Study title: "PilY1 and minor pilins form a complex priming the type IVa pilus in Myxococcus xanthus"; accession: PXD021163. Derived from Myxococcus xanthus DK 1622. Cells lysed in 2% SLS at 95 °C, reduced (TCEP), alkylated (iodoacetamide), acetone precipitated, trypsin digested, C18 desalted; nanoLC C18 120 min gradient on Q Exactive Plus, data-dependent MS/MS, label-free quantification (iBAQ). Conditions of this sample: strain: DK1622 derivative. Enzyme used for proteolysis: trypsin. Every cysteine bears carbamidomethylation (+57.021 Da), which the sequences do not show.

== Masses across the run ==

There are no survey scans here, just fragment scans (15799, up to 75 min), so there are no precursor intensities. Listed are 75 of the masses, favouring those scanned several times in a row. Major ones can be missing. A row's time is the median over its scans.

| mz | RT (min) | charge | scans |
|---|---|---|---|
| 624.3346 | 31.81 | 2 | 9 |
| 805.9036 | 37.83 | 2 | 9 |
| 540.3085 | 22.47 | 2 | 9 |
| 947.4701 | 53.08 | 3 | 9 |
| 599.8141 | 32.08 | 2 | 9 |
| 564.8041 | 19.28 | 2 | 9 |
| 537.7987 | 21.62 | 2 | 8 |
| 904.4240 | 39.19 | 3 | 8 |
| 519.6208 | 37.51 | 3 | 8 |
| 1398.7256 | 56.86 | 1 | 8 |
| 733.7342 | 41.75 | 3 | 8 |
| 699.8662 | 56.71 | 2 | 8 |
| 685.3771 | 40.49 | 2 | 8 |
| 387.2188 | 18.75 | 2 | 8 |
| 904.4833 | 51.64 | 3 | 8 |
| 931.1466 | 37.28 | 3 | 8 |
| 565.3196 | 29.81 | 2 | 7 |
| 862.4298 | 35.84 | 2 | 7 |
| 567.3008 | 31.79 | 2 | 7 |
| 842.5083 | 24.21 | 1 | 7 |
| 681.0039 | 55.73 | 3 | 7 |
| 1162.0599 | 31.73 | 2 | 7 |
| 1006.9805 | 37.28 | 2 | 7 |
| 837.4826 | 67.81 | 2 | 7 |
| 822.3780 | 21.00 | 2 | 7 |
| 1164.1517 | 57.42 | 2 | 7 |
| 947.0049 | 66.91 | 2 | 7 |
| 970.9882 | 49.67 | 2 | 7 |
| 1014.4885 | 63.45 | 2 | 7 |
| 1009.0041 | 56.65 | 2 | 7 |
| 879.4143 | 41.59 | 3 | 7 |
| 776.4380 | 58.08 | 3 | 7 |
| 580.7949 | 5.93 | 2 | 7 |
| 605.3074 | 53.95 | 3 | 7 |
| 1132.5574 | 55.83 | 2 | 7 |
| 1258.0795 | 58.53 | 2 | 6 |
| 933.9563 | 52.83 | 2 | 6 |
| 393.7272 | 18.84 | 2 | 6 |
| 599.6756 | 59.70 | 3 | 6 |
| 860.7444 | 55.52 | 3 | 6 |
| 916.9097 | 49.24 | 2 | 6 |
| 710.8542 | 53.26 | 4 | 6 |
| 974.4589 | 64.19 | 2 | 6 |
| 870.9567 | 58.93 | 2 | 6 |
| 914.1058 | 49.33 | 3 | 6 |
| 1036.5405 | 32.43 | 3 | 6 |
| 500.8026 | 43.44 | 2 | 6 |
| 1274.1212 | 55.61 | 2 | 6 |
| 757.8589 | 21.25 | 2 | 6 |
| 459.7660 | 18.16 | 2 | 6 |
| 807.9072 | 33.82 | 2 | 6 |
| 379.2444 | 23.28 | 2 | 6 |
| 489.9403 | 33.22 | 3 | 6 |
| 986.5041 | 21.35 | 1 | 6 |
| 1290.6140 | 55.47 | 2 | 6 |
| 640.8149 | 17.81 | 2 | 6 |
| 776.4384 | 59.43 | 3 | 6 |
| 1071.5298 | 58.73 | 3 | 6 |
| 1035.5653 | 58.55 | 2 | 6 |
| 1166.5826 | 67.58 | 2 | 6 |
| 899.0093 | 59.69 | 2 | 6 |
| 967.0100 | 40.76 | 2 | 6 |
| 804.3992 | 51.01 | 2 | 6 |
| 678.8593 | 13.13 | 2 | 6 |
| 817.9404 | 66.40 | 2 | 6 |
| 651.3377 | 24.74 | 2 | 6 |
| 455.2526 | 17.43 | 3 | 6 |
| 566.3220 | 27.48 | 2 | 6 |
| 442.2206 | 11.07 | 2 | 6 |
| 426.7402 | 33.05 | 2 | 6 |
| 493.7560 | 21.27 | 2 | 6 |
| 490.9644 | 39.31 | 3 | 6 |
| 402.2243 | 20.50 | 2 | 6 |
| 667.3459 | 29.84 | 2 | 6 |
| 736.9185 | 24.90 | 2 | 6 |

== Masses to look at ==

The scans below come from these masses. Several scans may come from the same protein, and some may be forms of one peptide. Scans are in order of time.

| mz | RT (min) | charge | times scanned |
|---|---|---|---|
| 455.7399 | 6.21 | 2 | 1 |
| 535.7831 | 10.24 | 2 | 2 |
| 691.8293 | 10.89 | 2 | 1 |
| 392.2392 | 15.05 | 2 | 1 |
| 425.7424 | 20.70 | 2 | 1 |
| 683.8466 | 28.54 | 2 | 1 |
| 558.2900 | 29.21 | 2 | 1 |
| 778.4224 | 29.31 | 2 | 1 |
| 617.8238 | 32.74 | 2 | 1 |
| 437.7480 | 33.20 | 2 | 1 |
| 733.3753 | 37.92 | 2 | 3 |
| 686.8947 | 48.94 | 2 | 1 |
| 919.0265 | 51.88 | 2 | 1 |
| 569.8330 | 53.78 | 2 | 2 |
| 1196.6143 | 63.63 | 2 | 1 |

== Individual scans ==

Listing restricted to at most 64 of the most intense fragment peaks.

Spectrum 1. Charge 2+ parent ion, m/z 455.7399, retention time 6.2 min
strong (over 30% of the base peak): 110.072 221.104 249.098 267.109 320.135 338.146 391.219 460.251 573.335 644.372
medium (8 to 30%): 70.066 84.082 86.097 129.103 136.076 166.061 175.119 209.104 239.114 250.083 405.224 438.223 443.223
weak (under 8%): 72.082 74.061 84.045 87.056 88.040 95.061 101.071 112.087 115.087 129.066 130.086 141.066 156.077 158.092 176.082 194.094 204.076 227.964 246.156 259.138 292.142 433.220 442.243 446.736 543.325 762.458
Possible identities:
1. EHALPSTR	firm
From: DUF962 domain-containing protein (MXAN_7064, Q1CWP6)
Assigned peaks: 175.12 [y1+], 460.25 [y4+], 573.34 [y5+], 644.37 [y6+], 391.22 [y7++], 267.11 [b2+], 338.15 [b3+], 158.09 [y1-NH3+], 259.14 [y2-NH3+], 442.24 [y4-H2O+], 443.22 [y4-NH3+], 249.10 [b2-H2O+], 320.14 [b3-H2O+], 433.22 [b4-H2O+], 239.11 [a2+], 446.74 [p-H2O++], 209.10 [int. HA], 70.07 [imm P], 74.06 [imm T], 84.05 [imm E-H2O], 86.10 [imm L/I], 110.07 [imm H], 112.09 [imm R-NH3]

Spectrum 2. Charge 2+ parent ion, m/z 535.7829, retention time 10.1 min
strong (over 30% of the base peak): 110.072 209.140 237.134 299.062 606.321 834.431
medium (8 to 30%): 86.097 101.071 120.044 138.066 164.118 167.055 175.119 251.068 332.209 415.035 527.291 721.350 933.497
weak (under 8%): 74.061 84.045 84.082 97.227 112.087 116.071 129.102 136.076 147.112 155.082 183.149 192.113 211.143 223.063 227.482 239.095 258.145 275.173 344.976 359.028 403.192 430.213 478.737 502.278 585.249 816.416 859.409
Possible identities:
1. HVLDSVGTSR	firm
From: Lipoprotein (MXAN_1162, Q1DD51)
Assigned peaks: 175.12 [y1+], 606.32 [y6+], 721.35 [y7+], 834.43 [y8+], 933.50 [y9+], 237.13 [b2+], 403.19 [y4-NH3+], 816.42 [y8-H2O+], 332.21 [b3-H2O+], 209.14 [a2+], 258.15 [int. VGT], 74.06 [imm T], 86.10 [imm L/I], 110.07 [imm H], 112.09 [imm R-NH3]

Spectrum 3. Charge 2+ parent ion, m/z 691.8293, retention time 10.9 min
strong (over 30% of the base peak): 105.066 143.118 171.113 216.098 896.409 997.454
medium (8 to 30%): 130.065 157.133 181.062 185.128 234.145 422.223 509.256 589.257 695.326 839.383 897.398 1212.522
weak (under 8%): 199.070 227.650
Possible identities:
1. AVSQTGGSWSSTSK	firm
From: SbsA Ig-like domain-containing protein (MXAN_5408, Q1D1B8)
Assigned peaks: 234.15 [y2+], 422.22 [y4+], 509.26 [y5+], 695.33 [y6+], 839.38 [y8+], 896.41 [y9+], 997.45 [y10+], 171.11 [b2+], 143.12 [a2+], 216.10 [int. SQ]

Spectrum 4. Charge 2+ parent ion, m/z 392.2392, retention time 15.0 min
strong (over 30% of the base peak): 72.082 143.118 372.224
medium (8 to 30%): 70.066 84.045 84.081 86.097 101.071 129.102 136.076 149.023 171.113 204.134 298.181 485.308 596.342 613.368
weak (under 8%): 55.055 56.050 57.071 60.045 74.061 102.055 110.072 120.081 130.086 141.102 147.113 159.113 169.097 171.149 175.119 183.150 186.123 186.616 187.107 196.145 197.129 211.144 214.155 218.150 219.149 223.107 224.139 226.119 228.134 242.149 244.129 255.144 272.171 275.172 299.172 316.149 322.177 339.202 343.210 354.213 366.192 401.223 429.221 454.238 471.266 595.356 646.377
Possible identities:
1. AVQLPAGK	firm
From: Lipoprotein (MXAN_1162, Q1DD51)
Assigned peaks: 147.11 [y1+], 204.13 [y2+], 275.17 [y3+], 372.22 [y4+], 186.62 [y4++], 485.31 [y5+], 613.37 [y6+], 171.11 [b2+], 299.17 [b3+], 129.10 [y1-H2O+], 130.09 [y1-NH3+], 186.12 [y2-H2O+], 187.11 [y2-NH3+], 354.21 [y4-H2O+], 596.34 [y6-NH3+], 143.12 [a2+], 141.10 [int. PA-CO], 169.10 [int. PA], 183.15 [int. LP-CO], 211.14 [int. LP], 214.16 [int. QL-CO], 226.12 [int. PAG], 228.13 [int. VQ], 242.15 [int. QL], 339.20 [int. QLP], 70.07 [imm P], 72.08 [imm V], 84.05 [imm Q-NH3], 84.08 [imm K-NH3], 86.10 [imm L/I], 101.07 [imm Q]

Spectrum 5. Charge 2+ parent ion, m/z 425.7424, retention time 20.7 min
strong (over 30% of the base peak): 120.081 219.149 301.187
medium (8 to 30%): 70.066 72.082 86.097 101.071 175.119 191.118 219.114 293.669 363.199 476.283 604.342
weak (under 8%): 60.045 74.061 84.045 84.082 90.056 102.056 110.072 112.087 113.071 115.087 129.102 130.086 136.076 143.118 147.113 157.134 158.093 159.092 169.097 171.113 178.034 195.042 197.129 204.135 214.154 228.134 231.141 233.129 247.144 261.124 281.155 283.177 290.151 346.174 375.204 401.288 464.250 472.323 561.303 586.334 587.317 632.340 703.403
Possible identities:
1. FVQLSTR	firm
From: Lipoprotein (MXAN_1162, Q1DD51)
Assigned peaks: 175.12 [y1+], 363.20 [y3+], 476.28 [y4+], 604.34 [y5+], 247.14 [b2+], 375.20 [b3+], 158.09 [y1-NH3+], 346.17 [y3-NH3+], 586.33 [y5-H2O+], 587.32 [y5-NH3+], 293.67 [y5-H2O++], 219.15 [a2+], 228.13 [int. VQ], 60.05 [imm S], 72.08 [imm V], 74.06 [imm T], 84.05 [imm Q-NH3], 86.10 [imm L/I], 101.07 [imm Q], 112.09 [imm R-NH3], 120.08 [imm F]

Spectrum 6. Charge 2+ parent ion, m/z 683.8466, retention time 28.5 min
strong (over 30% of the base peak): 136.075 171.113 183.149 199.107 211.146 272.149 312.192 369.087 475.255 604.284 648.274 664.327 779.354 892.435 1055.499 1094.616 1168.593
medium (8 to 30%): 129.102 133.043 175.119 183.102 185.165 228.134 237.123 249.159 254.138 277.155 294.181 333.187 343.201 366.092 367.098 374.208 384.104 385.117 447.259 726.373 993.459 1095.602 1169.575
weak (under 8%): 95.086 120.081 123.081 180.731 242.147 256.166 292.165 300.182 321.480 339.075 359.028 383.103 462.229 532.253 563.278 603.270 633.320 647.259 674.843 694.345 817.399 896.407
Possible identities:
1. TPLYIDTTEASR	firm
From: Lipoprotein (MXAN_1162, Q1DD51)
Assigned peaks: 175.12 [y1+], 333.19 [y3+], 462.23 [y4+], 563.28 [y5+], 664.33 [y6+], 779.35 [y7+], 892.44 [y8+], 1055.50 [y9+], 1168.59 [y10+], 633.32 [y11++], 199.11 [b2+], 312.19 [b3+], 475.26 [b4+], 294.18 [b3-H2O+], 171.11 [a2+], 447.26 [a4+], 674.84 [p-H2O++], 183.15 [int. PL-CO], 211.15 [int. PL], 249.16 [int. LY-CO], 277.16 [int. LY], 374.21 [int. PLY], 136.08 [imm Y]

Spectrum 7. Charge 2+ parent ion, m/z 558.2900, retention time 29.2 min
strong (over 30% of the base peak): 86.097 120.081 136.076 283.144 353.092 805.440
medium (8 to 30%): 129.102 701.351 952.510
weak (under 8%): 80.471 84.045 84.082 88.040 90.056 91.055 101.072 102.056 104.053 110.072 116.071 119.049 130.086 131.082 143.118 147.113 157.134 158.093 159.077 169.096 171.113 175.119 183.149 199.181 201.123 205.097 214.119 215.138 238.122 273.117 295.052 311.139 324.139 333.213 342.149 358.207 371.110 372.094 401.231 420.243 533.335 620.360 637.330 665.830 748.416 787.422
Possible identities:
1. YFGGASLSSVK	firm
From: Lipoprotein (MXAN_1162, Q1DD51)
Assigned peaks: 147.11 [y1+], 333.21 [y3+], 420.24 [y4+], 533.34 [y5+], 620.36 [y6+], 748.42 [y8+], 805.44 [y9+], 952.51 [y10+], 311.14 [b2+], 129.10 [y1-H2O+], 130.09 [y1-NH3+], 787.42 [y9-H2O+], 283.14 [a2+], 131.08 [int. AS-CO], 159.08 [int. AS], 201.12 [int. SL], 205.10 [int. FG], 273.12 [int. GGAS], 84.08 [imm K-NH3], 86.10 [imm L/I], 120.08 [imm F], 136.08 [imm Y]

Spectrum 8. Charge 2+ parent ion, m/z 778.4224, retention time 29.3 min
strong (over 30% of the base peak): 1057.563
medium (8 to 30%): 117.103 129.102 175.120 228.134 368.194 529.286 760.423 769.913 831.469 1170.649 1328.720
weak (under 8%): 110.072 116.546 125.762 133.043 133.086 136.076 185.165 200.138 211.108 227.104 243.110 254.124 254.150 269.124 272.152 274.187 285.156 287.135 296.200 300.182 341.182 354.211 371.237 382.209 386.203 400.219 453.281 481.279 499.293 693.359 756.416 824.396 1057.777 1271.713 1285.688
Possible identities:
1. VQGTLPEATSVGVAAR	good
From: SbsA Ig-like domain-containing protein (MXAN_5408, Q1D1B8)
Assigned peaks: 175.12 [y1+], 831.47 [y9+], 1057.56 [y11+], 529.29 [y11++], 1170.65 [y12+], 1328.72 [y14+], 228.13 [b2+], 285.16 [b3+], 386.20 [b4+], 499.29 [b5+], 211.11 [b2-NH3+], 368.19 [b4-H2O+], 481.28 [b5-H2O+], 200.14 [a2+], 769.91 [p-NH3++], 227.10 [int. PE], 269.12 [int. QGT-H2O], 287.14 [int. QGT], 400.22 [int. QGTL]

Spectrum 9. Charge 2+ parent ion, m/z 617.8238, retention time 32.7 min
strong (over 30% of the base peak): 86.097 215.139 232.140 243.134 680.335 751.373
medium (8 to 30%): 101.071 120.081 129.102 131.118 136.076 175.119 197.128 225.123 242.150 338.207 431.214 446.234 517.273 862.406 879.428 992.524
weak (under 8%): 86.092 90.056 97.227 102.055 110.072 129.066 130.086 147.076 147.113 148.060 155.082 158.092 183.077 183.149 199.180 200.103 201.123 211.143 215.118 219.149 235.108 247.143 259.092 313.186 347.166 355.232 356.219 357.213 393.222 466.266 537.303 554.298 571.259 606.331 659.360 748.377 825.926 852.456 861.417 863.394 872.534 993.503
Possible identities:
1. ELLQAYAVDGR	firm
From: Lipoprotein (MXAN_1162, Q1DD51)
Assigned peaks: 175.12 [y1+], 232.14 [y2+], 347.17 [y3+], 446.23 [y4+], 517.27 [y5+], 680.34 [y6+], 751.37 [y7+], 879.43 [y8+], 992.52 [y9+], 243.13 [b2+], 356.22 [b3+], 158.09 [y1-NH3+], 861.42 [y8-H2O+], 862.41 [y8-NH3+], 431.21 [y8-H2O++], 225.12 [b2-H2O+], 338.21 [b3-H2O+], 466.27 [b4-H2O+], 537.30 [b5-H2O+], 102.06 [a1+], 215.14 [a2+], 200.10 [int. QA], 235.11 [int. AY], 242.15 [int. LQ], 313.19 [int. LQA], 355.23 [int. LLQ], 86.10 [imm L/I], 101.07 [imm Q], 136.08 [imm Y]

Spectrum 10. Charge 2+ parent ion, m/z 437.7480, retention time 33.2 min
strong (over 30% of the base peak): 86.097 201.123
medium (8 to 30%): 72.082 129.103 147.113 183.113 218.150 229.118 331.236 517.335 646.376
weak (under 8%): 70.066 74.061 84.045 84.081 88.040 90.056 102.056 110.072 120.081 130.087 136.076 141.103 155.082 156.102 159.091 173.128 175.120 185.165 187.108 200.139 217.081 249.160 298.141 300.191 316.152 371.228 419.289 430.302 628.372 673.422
Possible identities:
1. DLESVLAK	firm
From: Lipoprotein (MXAN_1162, Q1DD51)
Assigned peaks: 147.11 [y1+], 218.15 [y2+], 331.24 [y3+], 430.30 [y4+], 517.34 [y5+], 646.38 [y6+], 229.12 [b2+], 129.10 [y1-H2O+], 130.09 [y1-NH3+], 200.14 [y2-H2O+], 628.37 [y6-H2O+], 371.23 [y7-H2O++], 88.04 [a1+], 201.12 [a2+], 187.11 [int. SV], 217.08 [int. ES], 298.14 [int. ESV-H2O], 300.19 [int. SVL], 316.15 [int. ESV], 72.08 [imm V], 84.05 [imm E-H2O], 84.08 [imm K-NH3], 86.10 [imm L/I], 102.06 [imm E]

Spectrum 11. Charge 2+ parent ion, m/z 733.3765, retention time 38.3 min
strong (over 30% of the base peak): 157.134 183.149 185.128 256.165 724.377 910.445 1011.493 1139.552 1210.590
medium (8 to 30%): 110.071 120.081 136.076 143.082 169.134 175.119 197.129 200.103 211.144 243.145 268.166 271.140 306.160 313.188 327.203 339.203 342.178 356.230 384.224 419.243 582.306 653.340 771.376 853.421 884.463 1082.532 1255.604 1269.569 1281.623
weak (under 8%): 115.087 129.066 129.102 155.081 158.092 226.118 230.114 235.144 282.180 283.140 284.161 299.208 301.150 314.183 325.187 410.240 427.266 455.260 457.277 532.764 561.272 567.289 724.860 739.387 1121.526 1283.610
Possible identities:
1. ALAAGATGEAAYLMR	firm
From: Lipoprotein (MXAN_1162, Q1DD51)
Assigned peaks: 175.12 [y1+], 306.16 [y2+], 419.24 [y3+], 582.31 [y4+], 653.34 [y5+], 724.38 [y6+], 853.42 [y7+], 910.45 [y8+], 1011.49 [y9+], 1082.53 [y10+], 1139.55 [y11+], 1210.59 [y12+], 1281.62 [y13+], 185.13 [b2+], 256.17 [b3+], 327.20 [b4+], 384.22 [b5+], 455.26 [b6+], 158.09 [y1-NH3+], 532.76 [y10-H2O++], 561.27 [y11-H2O++], 157.13 [a2+], 299.21 [a4+], 356.23 [a5+], 427.27 [a6+], 724.86 [p-NH3++], 115.09 [int. AA-CO], 129.07 [int. AG], 143.08 [int. AA], 200.10 [int. AAG], 230.11 [int. GAT], 271.14 [int. AAGA], 301.15 [int. AGAT], 313.19 [int. LAAG], 136.08 [imm Y]
Looks chimeric with: PINQELGFYATGR [z=2] - 211.14 [b2+], 325.19 [b3+], 567.29 [y5+], 771.38 [y7+], 884.46 [y8+], 1255.60 [y11+]

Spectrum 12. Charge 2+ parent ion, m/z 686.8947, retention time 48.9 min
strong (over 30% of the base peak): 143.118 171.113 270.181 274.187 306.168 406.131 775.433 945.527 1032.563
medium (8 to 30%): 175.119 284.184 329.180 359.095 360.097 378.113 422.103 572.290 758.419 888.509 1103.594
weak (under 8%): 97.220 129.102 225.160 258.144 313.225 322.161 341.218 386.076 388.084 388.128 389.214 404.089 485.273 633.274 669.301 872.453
Possible identities:
1. AVVASGLSSVLDVR	firm
From: SbsA Ig-like domain-containing protein (MXAN_5408, Q1D1B8)
Assigned peaks: 175.12 [y1+], 274.19 [y2+], 389.21 [y3+], 775.43 [y7+], 888.51 [y8+], 945.53 [y9+], 1032.56 [y10+], 1103.59 [y11+], 171.11 [b2+], 270.18 [b3+], 341.22 [b4+], 485.27 [b6+], 143.12 [a2+], 313.23 [a4+], 258.14 [int. VAS], 329.18 [int. ASGL]

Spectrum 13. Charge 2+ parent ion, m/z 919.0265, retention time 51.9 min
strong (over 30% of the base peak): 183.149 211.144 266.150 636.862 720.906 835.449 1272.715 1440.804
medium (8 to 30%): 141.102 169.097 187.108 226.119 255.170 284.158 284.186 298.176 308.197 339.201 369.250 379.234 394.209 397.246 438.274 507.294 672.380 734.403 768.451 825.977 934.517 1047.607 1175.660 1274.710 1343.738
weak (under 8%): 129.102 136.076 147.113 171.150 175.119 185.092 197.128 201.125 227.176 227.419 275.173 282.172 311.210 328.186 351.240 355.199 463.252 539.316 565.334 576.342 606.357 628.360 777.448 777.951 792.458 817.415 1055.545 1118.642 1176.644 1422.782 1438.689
Possible identities:
1. VSPLPAPGALVTGTLSTGAK	firm
From: SbsA Ig-like domain-containing protein (MXAN_5408, Q1D1B8)
Assigned peaks: 147.11 [y1+], 275.17 [y3+], 463.25 [y5+], 576.34 [y6+], 734.40 [y8+], 835.45 [y9+], 934.52 [y10+], 1047.61 [y11+], 1118.64 [y12+], 1175.66 [y13+], 1272.72 [y14+], 636.86 [y14++], 1343.74 [y15+], 672.38 [y15++], 1440.80 [y16+], 720.91 [y16++], 777.45 [y17++], 825.98 [y18++], 187.11 [b2+], 284.16 [b3+], 397.25 [b4+], 565.33 [b6+], 129.10 [y1-H2O+], 201.13 [y2-NH3+], 1422.78 [y16-H2O+], 768.45 [y17-H2O++], 169.10 [b2-H2O+], 266.15 [b3-H2O+], 379.23 [b4-H2O+], 369.25 [a4+], 183.15 [int. PL-CO], 185.09 [int. SP], 211.14 [int. PL], 226.12 [int. APG], 298.18 [int. SPL], 308.20 [int. PLP], 339.20 [int. PGAL], 394.21 [int. PAPGA], 438.27 [int. PGALV], 507.29 [int. PAPGAL], 539.32 [int. PGALVT], 777.95 [y17++ 13C]

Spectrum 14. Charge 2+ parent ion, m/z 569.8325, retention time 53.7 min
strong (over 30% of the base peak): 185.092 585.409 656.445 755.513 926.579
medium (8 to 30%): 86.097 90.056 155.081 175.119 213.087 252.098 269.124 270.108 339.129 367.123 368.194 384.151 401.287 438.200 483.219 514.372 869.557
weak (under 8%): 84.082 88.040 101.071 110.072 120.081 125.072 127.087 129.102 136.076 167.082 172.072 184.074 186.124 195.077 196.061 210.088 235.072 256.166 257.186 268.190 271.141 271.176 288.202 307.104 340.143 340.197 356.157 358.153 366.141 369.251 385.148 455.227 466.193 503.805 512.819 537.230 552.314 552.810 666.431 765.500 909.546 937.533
Possible identities:
1. DPGNVAALLLR	firm
From: Lipoprotein (MXAN_1162, Q1DD51)
Assigned peaks: 175.12 [y1+], 288.20 [y2+], 401.29 [y3+], 514.37 [y4+], 585.41 [y5+], 656.45 [y6+], 755.51 [y7+], 869.56 [y8+], 926.58 [y9+], 213.09 [b2+], 270.11 [b3+], 384.15 [b4+], 483.22 [b5+], 271.18 [y2-NH3+], 909.55 [y9-NH3+], 503.81 [y10-NH3++], 195.08 [b2-H2O+], 252.10 [b3-H2O+], 366.14 [b4-H2O+], 367.12 [b4-NH3+], 466.19 [b5-NH3+], 537.23 [b6-NH3+], 88.04 [a1+], 185.09 [a2+], 356.16 [a4+], 455.23 [a5+], 127.09 [int. PG-CO], 155.08 [int. PG], 172.07 [int. GN], 256.17 [int. AAL], 269.12 [int. PGN], 271.14 [int. GNV], 368.19 [int. PGNV], 369.25 [int. AALL], 86.10 [imm L/I]

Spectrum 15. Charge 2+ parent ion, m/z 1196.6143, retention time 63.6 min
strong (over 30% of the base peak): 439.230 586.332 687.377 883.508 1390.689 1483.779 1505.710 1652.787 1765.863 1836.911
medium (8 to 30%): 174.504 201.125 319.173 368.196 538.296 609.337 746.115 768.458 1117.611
Possible identities:
1. SLAGGAVALFDGTDFSPVTPGISGR	good
From: SbsA Ig-like domain-containing protein (MXAN_5408, Q1D1B8)
Assigned peaks: 319.17 [y3+], 586.33 [y6+], 687.38 [y7+], 883.51 [y9+], 1117.61 [y11+], 1390.69 [y14+], 1505.71 [y15+], 1652.79 [y16+], 1765.86 [y17+], 1836.91 [y18+], 201.13 [b2+], 368.20 [b5-H2O+], 439.23 [b6-H2O+], 538.30 [b7-H2O+], 609.34 [b8-H2O+]

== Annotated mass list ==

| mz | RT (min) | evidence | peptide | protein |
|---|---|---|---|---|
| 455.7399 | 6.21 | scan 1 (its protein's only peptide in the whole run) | EHALPSTR | DUF962 domain-containing protein (Q1CWP6) (rests on one peptide) |
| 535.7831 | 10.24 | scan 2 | HVLDSVGTSR | Lipoprotein (Q1DD51) |
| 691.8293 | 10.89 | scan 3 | AVSQTGGSWSSTSK | SbsA Ig-like domain-containing protein (Q1D1B8) |
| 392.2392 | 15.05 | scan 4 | AVQLPAGK | Lipoprotein (Q1DD51) |
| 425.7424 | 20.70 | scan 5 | FVQLSTR | Lipoprotein (Q1DD51) |
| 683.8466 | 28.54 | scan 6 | TPLYIDTTEASR | Lipoprotein (Q1DD51) |
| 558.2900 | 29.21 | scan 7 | YFGGASLSSVK | Lipoprotein (Q1DD51) |
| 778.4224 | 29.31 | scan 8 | VQGTLPEATSVGVAAR | SbsA Ig-like domain-containing protein (Q1D1B8) |
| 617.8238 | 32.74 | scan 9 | ELLQAYAVDGR | Lipoprotein (Q1DD51) |
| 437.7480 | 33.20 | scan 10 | DLESVLAK | Lipoprotein (Q1DD51) |
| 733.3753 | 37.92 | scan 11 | ALAAGATGEAAYLMR | Lipoprotein (Q1DD51) |
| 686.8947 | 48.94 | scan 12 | AVVASGLSSVLDVR | SbsA Ig-like domain-containing protein (Q1D1B8) |
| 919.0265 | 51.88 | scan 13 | VSPLPAPGALVTGTLSTGAK | SbsA Ig-like domain-containing protein (Q1D1B8) |
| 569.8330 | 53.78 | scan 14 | DPGNVAALLLR | Lipoprotein (Q1DD51) |
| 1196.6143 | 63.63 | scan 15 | SLAGGAVALFDGTDFSPVTPGISGR | SbsA Ig-like domain-containing protein (Q1D1B8) |

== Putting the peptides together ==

- Scans 2, 4, 5, 6, 7, 9, 10, 11 and 14: 9 peptides of Lipoprotein (MXAN_1162, Q1DD51). These scans cover residues 123-132, 145-159, 299-306, 438-456, 665-675, 1103-1113, 1159-1165 and 1167-1178 of its 1259 residues.
- Scans 3, 8, 12, 13 and 15: 5 peptides of SbsA Ig-like domain-containing protein (MXAN_5408, Q1D1B8). These scans cover residues 254-273, 301-316, 592-616 and 807-834 of its 1280 residues.